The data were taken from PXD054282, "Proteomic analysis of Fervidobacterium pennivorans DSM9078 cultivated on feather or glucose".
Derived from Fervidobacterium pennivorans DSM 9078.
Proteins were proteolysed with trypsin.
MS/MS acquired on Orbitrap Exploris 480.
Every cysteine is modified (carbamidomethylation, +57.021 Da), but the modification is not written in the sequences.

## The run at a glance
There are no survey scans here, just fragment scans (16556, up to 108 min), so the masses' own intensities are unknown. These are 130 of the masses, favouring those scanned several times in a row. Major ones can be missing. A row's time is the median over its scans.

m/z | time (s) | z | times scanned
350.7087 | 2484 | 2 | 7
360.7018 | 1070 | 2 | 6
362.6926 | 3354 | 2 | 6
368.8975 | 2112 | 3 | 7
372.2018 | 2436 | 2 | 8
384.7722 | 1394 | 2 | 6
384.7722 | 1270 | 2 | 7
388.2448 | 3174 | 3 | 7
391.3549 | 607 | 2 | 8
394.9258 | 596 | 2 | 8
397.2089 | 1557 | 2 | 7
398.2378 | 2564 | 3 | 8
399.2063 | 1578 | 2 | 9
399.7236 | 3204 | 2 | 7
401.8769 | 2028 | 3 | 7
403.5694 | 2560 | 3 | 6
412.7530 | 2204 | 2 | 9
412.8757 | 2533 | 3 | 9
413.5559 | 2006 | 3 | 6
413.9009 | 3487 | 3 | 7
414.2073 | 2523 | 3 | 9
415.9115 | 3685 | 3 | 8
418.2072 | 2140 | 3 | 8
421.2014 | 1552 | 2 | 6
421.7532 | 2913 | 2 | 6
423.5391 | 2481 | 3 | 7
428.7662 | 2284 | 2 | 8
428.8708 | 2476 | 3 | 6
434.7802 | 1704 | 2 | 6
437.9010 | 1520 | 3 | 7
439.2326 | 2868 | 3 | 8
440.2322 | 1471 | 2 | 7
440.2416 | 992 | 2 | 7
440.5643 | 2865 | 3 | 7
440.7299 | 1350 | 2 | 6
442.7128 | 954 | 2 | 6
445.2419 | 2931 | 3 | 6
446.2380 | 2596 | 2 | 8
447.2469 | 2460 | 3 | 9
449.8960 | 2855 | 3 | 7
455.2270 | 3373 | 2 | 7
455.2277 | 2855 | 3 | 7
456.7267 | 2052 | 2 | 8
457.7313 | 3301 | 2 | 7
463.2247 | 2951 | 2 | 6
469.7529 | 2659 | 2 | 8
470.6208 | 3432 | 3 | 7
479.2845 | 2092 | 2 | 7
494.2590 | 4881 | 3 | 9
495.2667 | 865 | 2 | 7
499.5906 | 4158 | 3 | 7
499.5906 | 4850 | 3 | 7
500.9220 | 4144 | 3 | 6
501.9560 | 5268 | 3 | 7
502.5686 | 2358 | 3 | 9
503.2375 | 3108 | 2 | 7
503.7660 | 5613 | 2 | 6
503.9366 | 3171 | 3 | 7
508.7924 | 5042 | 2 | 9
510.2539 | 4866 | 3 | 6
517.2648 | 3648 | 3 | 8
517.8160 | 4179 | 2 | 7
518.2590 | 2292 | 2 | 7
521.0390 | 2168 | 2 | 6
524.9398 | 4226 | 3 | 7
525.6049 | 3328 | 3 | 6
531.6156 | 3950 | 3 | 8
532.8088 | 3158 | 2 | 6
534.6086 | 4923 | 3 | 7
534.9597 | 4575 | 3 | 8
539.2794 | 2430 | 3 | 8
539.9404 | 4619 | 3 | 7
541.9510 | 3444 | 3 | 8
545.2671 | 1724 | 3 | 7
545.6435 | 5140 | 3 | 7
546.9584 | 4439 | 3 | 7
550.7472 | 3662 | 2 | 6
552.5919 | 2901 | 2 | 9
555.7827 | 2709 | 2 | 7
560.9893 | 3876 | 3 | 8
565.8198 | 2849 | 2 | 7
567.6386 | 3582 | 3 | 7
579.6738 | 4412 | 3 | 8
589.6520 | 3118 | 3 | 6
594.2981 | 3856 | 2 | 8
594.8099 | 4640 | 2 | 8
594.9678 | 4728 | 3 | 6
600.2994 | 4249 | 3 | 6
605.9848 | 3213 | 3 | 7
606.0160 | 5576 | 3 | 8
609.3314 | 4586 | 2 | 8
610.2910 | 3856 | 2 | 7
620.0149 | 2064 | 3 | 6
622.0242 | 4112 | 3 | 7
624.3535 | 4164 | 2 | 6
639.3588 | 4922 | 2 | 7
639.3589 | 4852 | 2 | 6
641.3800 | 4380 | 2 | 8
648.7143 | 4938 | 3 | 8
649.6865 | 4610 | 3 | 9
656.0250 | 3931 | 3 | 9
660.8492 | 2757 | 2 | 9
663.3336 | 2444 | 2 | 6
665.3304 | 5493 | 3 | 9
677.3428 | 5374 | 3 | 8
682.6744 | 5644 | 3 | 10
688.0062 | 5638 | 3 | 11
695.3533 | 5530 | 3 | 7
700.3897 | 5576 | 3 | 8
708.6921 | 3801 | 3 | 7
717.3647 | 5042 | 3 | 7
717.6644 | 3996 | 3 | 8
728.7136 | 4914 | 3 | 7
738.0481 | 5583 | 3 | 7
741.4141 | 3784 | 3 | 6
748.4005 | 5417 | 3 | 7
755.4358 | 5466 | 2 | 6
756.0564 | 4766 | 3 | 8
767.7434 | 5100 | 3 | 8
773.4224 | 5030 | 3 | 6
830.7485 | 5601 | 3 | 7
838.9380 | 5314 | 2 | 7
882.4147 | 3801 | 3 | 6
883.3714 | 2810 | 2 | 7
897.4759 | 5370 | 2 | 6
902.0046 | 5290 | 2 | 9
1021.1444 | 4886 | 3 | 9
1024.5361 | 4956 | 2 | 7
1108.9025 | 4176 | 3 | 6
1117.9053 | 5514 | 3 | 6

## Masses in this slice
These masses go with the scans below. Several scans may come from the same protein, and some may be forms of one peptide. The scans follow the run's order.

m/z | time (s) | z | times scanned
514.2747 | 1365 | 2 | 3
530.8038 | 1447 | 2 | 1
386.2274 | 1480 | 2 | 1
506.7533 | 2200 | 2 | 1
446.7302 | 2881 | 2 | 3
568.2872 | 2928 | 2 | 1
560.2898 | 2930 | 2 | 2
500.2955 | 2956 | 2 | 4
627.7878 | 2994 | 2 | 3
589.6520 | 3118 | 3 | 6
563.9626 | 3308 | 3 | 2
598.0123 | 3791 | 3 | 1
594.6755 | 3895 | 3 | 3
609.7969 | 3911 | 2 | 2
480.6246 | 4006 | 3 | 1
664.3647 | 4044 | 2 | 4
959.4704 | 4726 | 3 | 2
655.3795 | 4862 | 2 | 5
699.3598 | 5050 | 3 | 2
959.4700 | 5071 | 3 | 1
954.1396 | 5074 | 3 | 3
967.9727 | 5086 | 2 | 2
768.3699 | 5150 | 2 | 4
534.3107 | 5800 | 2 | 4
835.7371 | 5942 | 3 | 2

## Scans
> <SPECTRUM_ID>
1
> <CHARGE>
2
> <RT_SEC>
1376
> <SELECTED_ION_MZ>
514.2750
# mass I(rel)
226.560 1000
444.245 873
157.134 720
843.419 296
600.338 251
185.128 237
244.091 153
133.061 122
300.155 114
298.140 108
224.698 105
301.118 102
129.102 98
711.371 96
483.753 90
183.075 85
Matched peaks: 129.102 y1-H2O, 157.134 a2, 185.128 b2, 244.091 int. DQ, 298.140 int. PAE, 300.155 b3, 444.245 y4, 600.338 y6, 711.371 y7-NH3, 843.419 y8
First choice: ALDQGVPAEK
Reliability: fairly confident
Alternatives: -
From: Maltose-binding periplasmic protein (Ferpe_0984, H9UC51)

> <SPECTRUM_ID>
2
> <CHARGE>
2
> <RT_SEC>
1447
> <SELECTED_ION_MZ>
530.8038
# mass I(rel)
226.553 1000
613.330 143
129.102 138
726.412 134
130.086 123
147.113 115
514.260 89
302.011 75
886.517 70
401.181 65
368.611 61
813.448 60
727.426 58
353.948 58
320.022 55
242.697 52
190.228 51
Matched peaks: 129.102 y1-H2O, 130.086 y1-NH3, 147.113 y1, 401.181 b3, 514.260 b4, 613.330 b5, 726.412 b6, 813.448 b7
First choice: REDLVISTK
Reliability: confident
Alternatives: -
From: Oxidoreductase, aryl-alcohol dehydrogenase like protein (Ferpe_1012, H9UC78)

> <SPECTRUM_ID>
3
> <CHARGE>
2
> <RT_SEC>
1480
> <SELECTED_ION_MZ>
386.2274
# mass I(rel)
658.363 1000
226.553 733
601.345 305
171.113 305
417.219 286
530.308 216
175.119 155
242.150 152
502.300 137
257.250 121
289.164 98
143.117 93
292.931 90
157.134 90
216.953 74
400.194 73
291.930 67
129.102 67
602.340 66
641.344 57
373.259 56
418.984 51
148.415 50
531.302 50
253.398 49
Matched peaks: 175.119 y1, 400.194 y4-NH3, 417.219 y4, 641.344 y6-NH3, 658.363 y6
First choice: LLQNGAR
Reliability: tentative
Alternatives: LQLNGAR - doubtful
These differ by one swap of neighbours.
From: CRISPR system Cms protein Csm5 (Ferpe_1550, H9UDM4), if the peptide is right

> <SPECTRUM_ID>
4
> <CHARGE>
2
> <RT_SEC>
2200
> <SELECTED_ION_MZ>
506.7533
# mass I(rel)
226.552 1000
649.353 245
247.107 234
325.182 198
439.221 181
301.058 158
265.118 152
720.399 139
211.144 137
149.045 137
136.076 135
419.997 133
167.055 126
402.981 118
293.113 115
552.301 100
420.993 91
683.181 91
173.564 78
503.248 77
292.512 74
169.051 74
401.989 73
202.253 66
Matched peaks: 136.076 immonium Y, 265.118 a2, 293.113 b2, 325.182 y5++, 439.221 y3, 503.248 int. PLYE, 552.301 y4, 649.353 y5, 720.399 y6
First choice: EYAPLYEK
Reliability: tentative
Alternatives: EYAPIYEK - doubtful
Mass alone cannot separate the I and L versions.
From: Oxidoreductase, aryl-alcohol dehydrogenase like protein (Ferpe_1012, H9UC78)

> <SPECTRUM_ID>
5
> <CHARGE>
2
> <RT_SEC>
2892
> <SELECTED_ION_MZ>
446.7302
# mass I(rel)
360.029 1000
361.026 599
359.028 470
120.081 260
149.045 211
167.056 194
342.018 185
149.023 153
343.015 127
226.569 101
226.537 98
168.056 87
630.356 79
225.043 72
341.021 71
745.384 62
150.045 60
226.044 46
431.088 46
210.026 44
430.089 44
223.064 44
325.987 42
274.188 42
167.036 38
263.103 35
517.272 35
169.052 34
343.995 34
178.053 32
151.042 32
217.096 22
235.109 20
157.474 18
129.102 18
Matched peaks: 120.081 immonium F, 129.102 y1-H2O, 235.109 a2, 263.103 b2, 517.272 y5, 630.356 y6, 745.384 y7
First choice: FDIQNGAK
Reliability: fairly confident
Alternatives: -
From: Cold shock domain-containing protein (ENT78_05155, A0A7V4KCY2)

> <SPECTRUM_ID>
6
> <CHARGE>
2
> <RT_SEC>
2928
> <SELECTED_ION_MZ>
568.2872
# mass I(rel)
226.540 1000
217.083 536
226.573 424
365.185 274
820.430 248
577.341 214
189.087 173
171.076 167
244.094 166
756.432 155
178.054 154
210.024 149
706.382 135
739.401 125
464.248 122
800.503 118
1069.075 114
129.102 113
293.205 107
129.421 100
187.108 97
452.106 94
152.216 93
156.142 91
Matched peaks: 129.102 y1-H2O, 189.087 a2, 217.083 b2, 365.185 y3, 464.248 y4, 577.341 y5, 706.382 y6, 756.432 y7-CH4SO, 820.430 y7
First choice: TDVNELVM(ox)AK
Reliability: confident
Alternatives: -
From: Maltose-binding periplasmic protein (Ferpe_0984, H9UC51)

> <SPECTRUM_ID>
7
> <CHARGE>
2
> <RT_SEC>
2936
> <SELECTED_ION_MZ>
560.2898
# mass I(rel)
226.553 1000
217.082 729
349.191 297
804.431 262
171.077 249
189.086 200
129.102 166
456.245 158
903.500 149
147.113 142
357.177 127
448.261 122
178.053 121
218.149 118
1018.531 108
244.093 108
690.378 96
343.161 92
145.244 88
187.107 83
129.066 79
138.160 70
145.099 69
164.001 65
Against scan 6, this peptide measures about 15.99 Da lighter. Recurring here: that scan's b2. Shifted by that mass: scan 6's y3 to 349.191, y4 to 448.261, y6 to 690.378, y7 to 804.431.
Matched peaks: 129.102 y1-H2O, 147.113 y1, 189.086 a2, 217.082 b2, 218.149 y2, 244.093 int. NE, 343.161 int. VNE, 349.191 y3, 357.177 int. NEL, 448.261 y4, 456.245 int. VNEL, 690.378 y6, 804.431 y7, 903.500 y8, 1018.531 y9
First choice: TDVNELVMAK
Reliability: confident
Alternatives: -
From: Maltose-binding periplasmic protein (Ferpe_0984, H9UC51)

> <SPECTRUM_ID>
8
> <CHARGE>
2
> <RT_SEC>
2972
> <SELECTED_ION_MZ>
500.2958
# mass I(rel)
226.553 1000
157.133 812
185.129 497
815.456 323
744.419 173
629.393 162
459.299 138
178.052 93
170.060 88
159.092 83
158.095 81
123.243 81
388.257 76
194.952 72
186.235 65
Matched peaks: 157.133 a2, 185.129 b2, 388.257 y3, 459.299 y4, 629.393 y6, 744.419 y7, 815.456 y8
First choice: ALADAVAQIK
Reliability: confident
Alternatives: -
From: Maltose-binding periplasmic protein (Ferpe_0984, H9UC51)

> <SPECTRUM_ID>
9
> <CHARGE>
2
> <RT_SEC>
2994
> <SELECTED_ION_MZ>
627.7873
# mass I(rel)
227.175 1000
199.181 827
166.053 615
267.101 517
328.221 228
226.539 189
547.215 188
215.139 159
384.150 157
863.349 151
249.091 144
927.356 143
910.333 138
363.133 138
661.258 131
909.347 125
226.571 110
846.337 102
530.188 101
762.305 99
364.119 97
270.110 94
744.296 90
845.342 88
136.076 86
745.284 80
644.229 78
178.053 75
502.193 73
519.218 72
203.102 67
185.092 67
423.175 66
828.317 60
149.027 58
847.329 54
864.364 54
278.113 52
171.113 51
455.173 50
Matched peaks: 136.076 immonium Y, 166.053 y1, 199.181 a2, 203.102 y2-CH4SO, 215.139 int. LT, 227.175 b2, 249.091 y2-H2O, 267.101 y2, 270.110 int. PGD, 278.113 int. NY, 328.221 b3, 363.133 y3-H2O, 364.119 y3-NH3, 384.150 int. PGDN, 547.215 int. PGDNY, 661.258 int. PGDNYN, 863.349 y8-CH4SO, 909.347 y8-H2O, 910.333 y8-NH3, 927.356 y8
First choice: ILTPGDNYNTM(ox)
Reliability: leaning
Alternatives: -
From: Maltose-binding periplasmic protein (Ferpe_0984, H9UC51), if the peptide is right

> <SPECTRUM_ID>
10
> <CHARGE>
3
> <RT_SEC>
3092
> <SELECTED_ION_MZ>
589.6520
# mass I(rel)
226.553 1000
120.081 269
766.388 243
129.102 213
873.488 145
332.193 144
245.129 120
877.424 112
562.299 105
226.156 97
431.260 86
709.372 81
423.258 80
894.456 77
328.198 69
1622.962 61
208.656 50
Matched peaks: 120.081 immonium F, 129.102 y1-H2O, 226.156 b2, 245.129 int. PF, 332.193 y3, 431.260 y4, 562.299 y5, 709.372 y6, 766.388 y7, 873.488 b8, 877.424 y8-NH3, 894.456 y8
First choice: KPKPFFGAQGFMVNAK
Reliability: fairly confident
Alternatives: -
From: Maltose-binding periplasmic protein (Ferpe_0984, H9UC51)

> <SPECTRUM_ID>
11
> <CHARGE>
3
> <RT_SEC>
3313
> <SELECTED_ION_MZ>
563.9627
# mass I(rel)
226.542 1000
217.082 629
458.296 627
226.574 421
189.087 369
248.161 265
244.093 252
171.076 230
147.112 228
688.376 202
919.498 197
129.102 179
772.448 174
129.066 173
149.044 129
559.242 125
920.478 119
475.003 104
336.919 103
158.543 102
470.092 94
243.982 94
Against scan 7, this peptide measures about 570.30 Da heavier. Shared peaks include scan 7's b2 and y1. Shifted by that mass: that scan's y3 to 919.498 (y8 here).
Matched peaks: 129.102 y1-H2O, 147.112 y1, 189.087 a2, 217.082 b2, 244.093 int. NE, 248.161 y2, 458.296 y4, 559.242 b5, 772.448 y7, 919.498 y8
First choice: TDVNELVM(ox)AKDPLTK
Reliability: confident
Alternatives: -
From: Maltose-binding periplasmic protein (Ferpe_0984, H9UC51)

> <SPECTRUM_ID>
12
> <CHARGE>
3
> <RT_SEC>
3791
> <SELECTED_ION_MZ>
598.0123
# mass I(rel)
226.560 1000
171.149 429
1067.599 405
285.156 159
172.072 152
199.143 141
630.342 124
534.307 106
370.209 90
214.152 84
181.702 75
Matched peaks: 171.149 a2, 172.072 int. NG, 199.143 b2, 285.156 int. NGL, 370.209 b4, 534.307 y9++, 630.342 y5, 1067.599 y9
First choice: VVNGLLEPINLPEKEK
Reliability: fairly confident
Alternatives: -
From: Maltose-binding periplasmic protein (Ferpe_0984, H9UC51)

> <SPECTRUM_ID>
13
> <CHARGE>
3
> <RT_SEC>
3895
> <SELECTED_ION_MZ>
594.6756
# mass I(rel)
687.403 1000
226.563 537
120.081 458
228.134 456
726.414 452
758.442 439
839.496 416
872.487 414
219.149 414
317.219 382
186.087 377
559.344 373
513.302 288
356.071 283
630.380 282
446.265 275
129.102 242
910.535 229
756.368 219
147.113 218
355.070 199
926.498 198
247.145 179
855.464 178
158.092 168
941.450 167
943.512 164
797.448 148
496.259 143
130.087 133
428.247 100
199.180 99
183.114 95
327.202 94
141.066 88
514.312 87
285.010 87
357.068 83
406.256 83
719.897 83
Matched peaks: 129.102 y1-H2O, 130.087 y1-NH3, 147.113 y1, 158.092 int. AN-CO, 186.087 int. AN, 219.149 b4-H2O++, 228.134 b2, 317.219 y3, 327.202 b3, 428.247 y4-H2O, 446.265 y4, 559.344 y5, 630.380 y6, 687.403 y7, 719.897 y15-NH3++, 726.414 b7, 758.442 y8, 839.496 b8, 855.464 y9-NH3, 872.487 y9, 910.535 b9, 926.498 y10-NH3, 943.512 y10
First choice: INVKDVGLANAGAIEGLK
Reliability: confident
Alternatives: -
From: Maltose-binding periplasmic protein (Ferpe_0984, H9UC51)

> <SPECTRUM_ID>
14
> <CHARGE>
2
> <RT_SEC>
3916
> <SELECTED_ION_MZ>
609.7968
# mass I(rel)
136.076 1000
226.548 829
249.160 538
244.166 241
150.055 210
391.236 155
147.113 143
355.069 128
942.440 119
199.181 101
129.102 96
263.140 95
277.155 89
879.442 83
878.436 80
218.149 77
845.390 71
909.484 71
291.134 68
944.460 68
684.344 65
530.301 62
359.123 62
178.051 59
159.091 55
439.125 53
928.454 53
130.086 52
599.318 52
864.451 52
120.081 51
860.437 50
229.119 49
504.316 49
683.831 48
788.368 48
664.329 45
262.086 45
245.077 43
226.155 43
Matched peaks: -
First choice: unassigned

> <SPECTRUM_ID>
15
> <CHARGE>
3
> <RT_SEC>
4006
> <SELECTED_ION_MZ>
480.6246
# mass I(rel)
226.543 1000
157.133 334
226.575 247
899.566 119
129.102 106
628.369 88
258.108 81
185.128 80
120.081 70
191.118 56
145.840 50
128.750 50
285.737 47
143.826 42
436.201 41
Matched peaks: 129.102 y1-H2O, 157.133 a2, 185.128 b2, 258.108 int. ADA, 628.369 y12++, 899.566 y8
First choice: ALADAVAQIKAQIK
Reliability: tentative
Alternatives: -
From: Maltose-binding periplasmic protein (Ferpe_0984, H9UC51), if the peptide is right

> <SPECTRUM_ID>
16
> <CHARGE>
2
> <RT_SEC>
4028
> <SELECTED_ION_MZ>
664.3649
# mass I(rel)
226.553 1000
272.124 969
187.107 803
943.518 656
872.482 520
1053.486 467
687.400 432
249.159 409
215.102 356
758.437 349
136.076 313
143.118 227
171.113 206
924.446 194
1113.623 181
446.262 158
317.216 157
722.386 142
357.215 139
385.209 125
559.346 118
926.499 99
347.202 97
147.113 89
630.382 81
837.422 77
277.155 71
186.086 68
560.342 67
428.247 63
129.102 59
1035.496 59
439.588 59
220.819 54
Compared with scan 13, this peptide measures about 454.29 Da lighter. The peaks in common include that scan's y3, y4, y5, y6, y7, y8, y9 and y10. Moved by the same mass: scan 13's b7 to 272.124 (b3 here), b8 to 385.209 (b4 here).
Matched peaks: 129.102 y1-H2O, 143.118 int. GL-CO, 147.113 y1, 171.113 int. GL, 186.086 int. AN, 187.107 a2, 215.102 b2, 272.124 b3, 317.216 y3, 357.215 a4, 385.209 b4, 428.247 y4-H2O, 446.262 y4, 559.346 y5, 630.382 y6, 687.400 y7, 758.437 y8, 872.482 y9, 926.499 y10-NH3, 943.518 y10, 1113.623 y12
First choice: DVGLANAGAIEGLK
Reliability: confident
Alternatives: -
From: Maltose-binding periplasmic protein (Ferpe_0984, H9UC51)
Probable second peptide in the scan: YIESDLFDATR, 2+, precursor 665.32. Ions: 277.155 b2, 347.202 y3, 722.386 y6, 924.446 y8, 1053.486 y9

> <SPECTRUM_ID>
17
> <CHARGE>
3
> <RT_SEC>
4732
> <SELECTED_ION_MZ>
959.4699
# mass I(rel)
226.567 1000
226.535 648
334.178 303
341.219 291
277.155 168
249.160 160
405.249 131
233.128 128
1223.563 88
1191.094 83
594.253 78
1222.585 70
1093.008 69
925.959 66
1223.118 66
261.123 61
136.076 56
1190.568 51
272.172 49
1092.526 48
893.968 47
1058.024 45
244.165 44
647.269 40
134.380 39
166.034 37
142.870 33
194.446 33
Matched peaks: 136.076 immonium Y, 244.165 y2, 249.160 a2, 277.155 b2, 334.178 b3, 341.219 y3, 594.253 int. PYAFD, 925.959 y16++, 1092.526 y19++, 1222.585 y21++
First choice: LYGVPYAFDGPALM(ox)YNKDYVQNPPK
Reliability: tentative
Alternatives: IYGVPYAFDGPALM(ox)YNKDYVQNPPK - tentative
Mass alone cannot separate the I and L versions.
From: Maltose-binding periplasmic protein (Ferpe_0984, H9UC51)

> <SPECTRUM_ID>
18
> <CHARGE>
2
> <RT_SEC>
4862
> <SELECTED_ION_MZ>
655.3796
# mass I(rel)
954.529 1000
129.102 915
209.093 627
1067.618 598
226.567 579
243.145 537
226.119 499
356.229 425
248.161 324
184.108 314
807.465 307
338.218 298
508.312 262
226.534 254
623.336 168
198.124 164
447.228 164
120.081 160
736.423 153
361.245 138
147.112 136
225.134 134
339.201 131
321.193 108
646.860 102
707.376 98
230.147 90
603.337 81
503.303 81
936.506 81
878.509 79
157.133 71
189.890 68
Matched peaks: 120.081 immonium F, 129.102 y1-H2O, 147.112 y1, 225.134 b2-H2O, 226.119 b2-NH3, 230.147 y2-H2O, 243.145 b2, 248.161 y2, 338.218 b3-H2O, 339.201 b3-NH3, 356.229 b3, 361.245 y3, 503.303 b4, 508.312 y4, 623.336 y5, 646.860 precursor-NH3++, 736.423 y6, 807.465 y7, 954.529 y8, 1067.618 y9
First choice: NKLFALDFLTK
Reliability: confident
Alternatives: -
From: Maltose-binding periplasmic protein (Ferpe_0984, H9UC51)

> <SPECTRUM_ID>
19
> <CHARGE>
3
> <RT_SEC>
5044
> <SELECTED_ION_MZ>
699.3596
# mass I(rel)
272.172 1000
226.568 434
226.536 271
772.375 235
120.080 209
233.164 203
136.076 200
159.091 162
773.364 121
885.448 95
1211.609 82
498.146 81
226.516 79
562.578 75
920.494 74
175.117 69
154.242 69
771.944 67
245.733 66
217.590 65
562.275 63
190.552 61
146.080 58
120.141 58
Matched peaks: 120.080 immonium F, 136.076 immonium Y, 159.091 immonium W, 175.117 y1, 233.164 a2, 272.172 y2, 772.375 y6, 885.448 y7, 920.494 b8, 1211.609 b10
First choice: FIATKDIMYQIWQADPR
Reliability: fairly confident
Alternatives: FIATKDIM(ox)FQIWQADPR - doubtful
More than one peptide fits the precursor and some of the fragments.
From: Maltose-binding periplasmic protein (Ferpe_0984, H9UC51)

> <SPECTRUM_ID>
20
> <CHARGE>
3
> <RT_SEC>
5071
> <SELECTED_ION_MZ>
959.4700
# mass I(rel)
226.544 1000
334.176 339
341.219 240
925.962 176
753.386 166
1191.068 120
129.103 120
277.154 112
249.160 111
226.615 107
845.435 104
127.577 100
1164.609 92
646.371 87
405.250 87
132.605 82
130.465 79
Matched peaks: 129.103 y1-H2O, 249.160 a2, 277.154 b2, 334.176 b3, 341.219 y3, 925.962 y16++
First choice: LYGVPYAFDGPALM(ox)YNKDYVQNPPK
Reliability: doubtful
Alternatives: IYGVPYAFDGPALM(ox)YNKDYVQNPPK - doubtful
Mass alone cannot separate the I and L versions.
From: Maltose-binding periplasmic protein (Ferpe_0984, H9UC51), if the peptide is right

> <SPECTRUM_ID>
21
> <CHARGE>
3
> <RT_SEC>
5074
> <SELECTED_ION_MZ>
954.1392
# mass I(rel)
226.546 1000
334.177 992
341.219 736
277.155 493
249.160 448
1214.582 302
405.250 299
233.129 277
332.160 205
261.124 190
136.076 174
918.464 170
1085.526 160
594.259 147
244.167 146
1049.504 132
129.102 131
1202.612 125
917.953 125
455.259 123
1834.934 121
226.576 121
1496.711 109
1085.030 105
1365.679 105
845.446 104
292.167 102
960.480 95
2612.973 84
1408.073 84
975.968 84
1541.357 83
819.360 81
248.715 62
Matched peaks: 129.102 y1-H2O, 136.076 immonium Y, 233.129 int. PY-CO, 244.167 y2, 249.160 a2, 261.124 int. PY, 277.155 b2, 292.167 y5++, 332.160 int. PYA, 334.177 b3, 341.219 y3, 455.259 y4, 594.259 int. PYAFD, 845.446 y7, 917.953 y16++, 960.480 y8, 1202.612 y10, 1214.582 y21++, 1365.679 y11, 1496.711 y12, 1834.934 y16
First choice: LYGVPYAFDGPALMYNKDYVQNPPK
Reliability: tentative
Alternatives: IYGVPYAFDGPALMYNKDYVQNPPK - tentative
Mass alone cannot separate the I and L versions.
From: Maltose-binding periplasmic protein (Ferpe_0984, H9UC51)

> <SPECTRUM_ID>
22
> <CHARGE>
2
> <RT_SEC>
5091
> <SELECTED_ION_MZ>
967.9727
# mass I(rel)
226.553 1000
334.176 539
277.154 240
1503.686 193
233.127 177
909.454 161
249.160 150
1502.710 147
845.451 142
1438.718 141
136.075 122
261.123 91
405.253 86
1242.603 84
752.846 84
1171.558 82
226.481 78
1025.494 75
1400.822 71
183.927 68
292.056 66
Matched peaks: 136.075 immonium Y, 249.160 a2, 261.123 int. PY, 277.154 b2, 334.176 b3, 845.451 y8-CH4SO, 909.454 y8, 1171.558 y10, 1242.603 y11, 1438.718 y13-CH4SO, 1502.710 y13
First choice: LYGVPYAFDGPALM(ox)YNK
Reliability: tentative
Alternatives: IYGVPYAFDGPALM(ox)YNK - tentative
Mass alone cannot separate the I and L versions.
From: Maltose-binding periplasmic protein (Ferpe_0984, H9UC51)

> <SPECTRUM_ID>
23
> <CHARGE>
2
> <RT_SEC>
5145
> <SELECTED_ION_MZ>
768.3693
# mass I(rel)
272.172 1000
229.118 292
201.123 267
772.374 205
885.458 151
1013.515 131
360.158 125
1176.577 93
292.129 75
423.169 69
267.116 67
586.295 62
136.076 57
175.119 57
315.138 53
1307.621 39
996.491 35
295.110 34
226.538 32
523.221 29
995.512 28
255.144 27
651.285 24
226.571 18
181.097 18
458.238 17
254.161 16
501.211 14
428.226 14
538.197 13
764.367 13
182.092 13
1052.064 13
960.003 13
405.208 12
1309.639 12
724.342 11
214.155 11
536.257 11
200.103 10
Against scan 19, the neutral mass is about 560.33 Da lighter. The peaks in common include scan 19's y1, y2, y6 and y7. Shifted by that mass: that scan's b8 to 360.158 (b3 here), b10 to 651.285 (b5 here).
Matched peaks: 136.076 immonium Y, 175.119 y1, 200.103 int. QA, 201.123 a2, 229.118 b2, 254.161 y2-H2O, 255.144 y2-NH3, 267.116 int. MY-CO, 272.172 y2, 292.129 int. YQ, 295.110 int. MY, 360.158 b3, 423.169 int. MYQ, 428.226 int. QIW, 458.238 y4, 501.211 int. WQAD, 523.221 b4, 536.257 int. IMYQ, 586.295 y5, 651.285 b5, 764.367 b6, 772.374 y6, 885.458 y7, 995.512 y8-H2O, 996.491 y8-NH3, 1013.515 y8, 1176.577 y9, 1307.621 y10
First choice: DIMYQIWQADPR
Reliability: confident
Alternatives: -
From: Maltose-binding periplasmic protein (Ferpe_0984, H9UC51)

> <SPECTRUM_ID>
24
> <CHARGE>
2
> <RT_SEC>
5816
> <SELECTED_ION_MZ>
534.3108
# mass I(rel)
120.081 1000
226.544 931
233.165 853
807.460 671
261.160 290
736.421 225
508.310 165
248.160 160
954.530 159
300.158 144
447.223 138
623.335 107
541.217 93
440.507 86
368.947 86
Relative to scan 18, this peptide measures about 242.14 Da lighter. Recurring here: that scan's y2, y4, y5, y6, y7 and y8. Shifted by that mass: scan 18's b4 to 261.160 (b2 here).
Matched peaks: 120.081 immonium F, 233.165 a2, 248.160 y2, 261.160 b2, 447.223 int. FALD, 508.310 y4, 623.335 y5, 736.421 y6, 807.460 y7, 954.530 y8
First choice: LFALDFLTK
Reliability: confident
Alternatives: -
From: Maltose-binding periplasmic protein (Ferpe_0984, H9UC51)

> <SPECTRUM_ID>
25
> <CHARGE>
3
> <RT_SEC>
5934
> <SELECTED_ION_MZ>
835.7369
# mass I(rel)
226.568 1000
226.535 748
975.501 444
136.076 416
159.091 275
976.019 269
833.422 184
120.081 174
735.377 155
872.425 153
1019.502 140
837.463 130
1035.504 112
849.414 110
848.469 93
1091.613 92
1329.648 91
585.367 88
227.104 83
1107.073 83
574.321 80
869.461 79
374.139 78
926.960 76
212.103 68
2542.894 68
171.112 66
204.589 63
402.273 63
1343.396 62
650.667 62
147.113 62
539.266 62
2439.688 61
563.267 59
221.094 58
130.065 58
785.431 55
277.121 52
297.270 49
Matched peaks: 136.076 immonium Y, 147.113 y1, 159.091 immonium W, 221.094 b2, 374.139 int. PEM(ox), 402.273 y4, 539.266 int. PMPNV, 574.321 y6, 833.422 y9, 1019.502 y10
First choice: YGLPMPNVPEM(ox)AAVWGAMGDALAK
Reliability: fairly confident
Alternatives: -
From: Maltose-binding periplasmic protein (Ferpe_0984, H9UC51)

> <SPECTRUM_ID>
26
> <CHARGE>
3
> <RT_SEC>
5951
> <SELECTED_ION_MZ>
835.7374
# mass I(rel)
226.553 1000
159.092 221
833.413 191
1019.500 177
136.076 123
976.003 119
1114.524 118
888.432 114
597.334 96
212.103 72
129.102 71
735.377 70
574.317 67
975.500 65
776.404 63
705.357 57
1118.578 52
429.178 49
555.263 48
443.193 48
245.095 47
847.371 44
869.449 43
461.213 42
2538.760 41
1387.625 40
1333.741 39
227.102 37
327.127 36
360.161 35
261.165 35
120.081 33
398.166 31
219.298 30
Same precursor as scan 25 and at about the same time. A modification may sit on another residue here, which would move the fragments between the two sites. Recurring here: that scan's y6, y9 and y10.
Matched peaks: 129.102 y1-H2O, 136.076 immonium Y, 159.092 immonium W, 429.178 int. PEMA, 555.263 int. PM(ox)PNV, 574.317 y6, 705.357 y7, 776.404 y8, 833.413 y9, 888.432 b8, 1019.500 y10, 1114.524 b10, 1118.578 y11, 1387.625 b13
First choice: YGLPM(ox)PNVPEMAAVWGAMGDALAK
Reliability: fairly confident
Alternatives: -
From: Maltose-binding periplasmic protein (Ferpe_0984, H9UC51)

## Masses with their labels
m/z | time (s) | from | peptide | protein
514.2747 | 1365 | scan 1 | ALDQGVPAEK | Maltose-binding periplasmic protein (H9UC51)
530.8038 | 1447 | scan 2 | REDLVISTK | Oxidoreductase, aryl-alcohol dehydrogenase like protein (H9UC78)
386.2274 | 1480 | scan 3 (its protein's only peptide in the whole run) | LLQNGAR (uncertain) | CRISPR system Cms protein Csm5 (H9UDM4), if the peptide is right (rests on one peptide)
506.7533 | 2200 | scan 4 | EYAPLYEK (I or L uncertain) | Oxidoreductase, aryl-alcohol dehydrogenase like protein (H9UC78)
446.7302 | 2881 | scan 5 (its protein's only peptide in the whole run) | FDIQNGAK | Cold shock domain-containing protein (A0A7V4KCY2) (rests on one peptide)
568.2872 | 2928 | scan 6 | TDVNELVM(ox)AK | Maltose-binding periplasmic protein (H9UC51)
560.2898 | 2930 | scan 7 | TDVNELVMAK | Maltose-binding periplasmic protein (H9UC51)
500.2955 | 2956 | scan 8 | ALADAVAQIK | Maltose-binding periplasmic protein (H9UC51)
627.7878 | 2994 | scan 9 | ILTPGDNYNTM(ox) (uncertain) | Maltose-binding periplasmic protein (H9UC51), if the peptide is right
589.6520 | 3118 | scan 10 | KPKPFFGAQGFMVNAK | Maltose-binding periplasmic protein (H9UC51)
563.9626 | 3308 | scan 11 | TDVNELVM(ox)AKDPLTK | Maltose-binding periplasmic protein (H9UC51)
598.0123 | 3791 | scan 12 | VVNGLLEPINLPEKEK | Maltose-binding periplasmic protein (H9UC51)
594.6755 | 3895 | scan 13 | INVKDVGLANAGAIEGLK | Maltose-binding periplasmic protein (H9UC51)
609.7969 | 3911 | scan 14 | unknown | -
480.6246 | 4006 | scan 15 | ALADAVAQIKAQIK (uncertain) | Maltose-binding periplasmic protein (H9UC51), if the peptide is right
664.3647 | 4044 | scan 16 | DVGLANAGAIEGLK | Maltose-binding periplasmic protein (H9UC51)
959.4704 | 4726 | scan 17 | LYGVPYAFDGPALM(ox)YNKDYVQNPPK (I or L uncertain) | Maltose-binding periplasmic protein (H9UC51)
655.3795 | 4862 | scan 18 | NKLFALDFLTK | Maltose-binding periplasmic protein (H9UC51)
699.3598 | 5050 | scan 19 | FIATKDIMYQIWQADPR | Maltose-binding periplasmic protein (H9UC51)
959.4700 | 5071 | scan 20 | LYGVPYAFDGPALM(ox)YNKDYVQNPPK (only a guess) | Maltose-binding periplasmic protein (H9UC51), if the peptide is right
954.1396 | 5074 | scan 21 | LYGVPYAFDGPALMYNKDYVQNPPK (I or L uncertain) | Maltose-binding periplasmic protein (H9UC51)
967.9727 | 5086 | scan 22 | LYGVPYAFDGPALM(ox)YNK (I or L uncertain) | Maltose-binding periplasmic protein (H9UC51)
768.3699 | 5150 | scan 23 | DIMYQIWQADPR | Maltose-binding periplasmic protein (H9UC51)
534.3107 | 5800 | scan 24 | LFALDFLTK | Maltose-binding periplasmic protein (H9UC51)
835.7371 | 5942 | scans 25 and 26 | YGLPM(ox)PNVPEMAAVWGAMGDALAK | Maltose-binding periplasmic protein (H9UC51)

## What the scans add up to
- Scans 1, 6, 7, 8, 10, 11, 12, 13, 16, 17, 18, 19, 21, 22, 23, 24, 25 and 26: 15 peptides of Maltose-binding periplasmic protein (Ferpe_0984, H9UC51). These scans cover residues 89-104, 119-143, 196-213, 275-290, 293-320, 325-339 and 348-391 of its 395 residues. Scans 9, 15 and 20 may belong here too.
- Scans 2 and 4: 2 peptides of Oxidoreductase, aryl-alcohol dehydrogenase like protein (Ferpe_1012, H9UC78). These scans cover residues 72-80 and 190-197 of its 317 residues.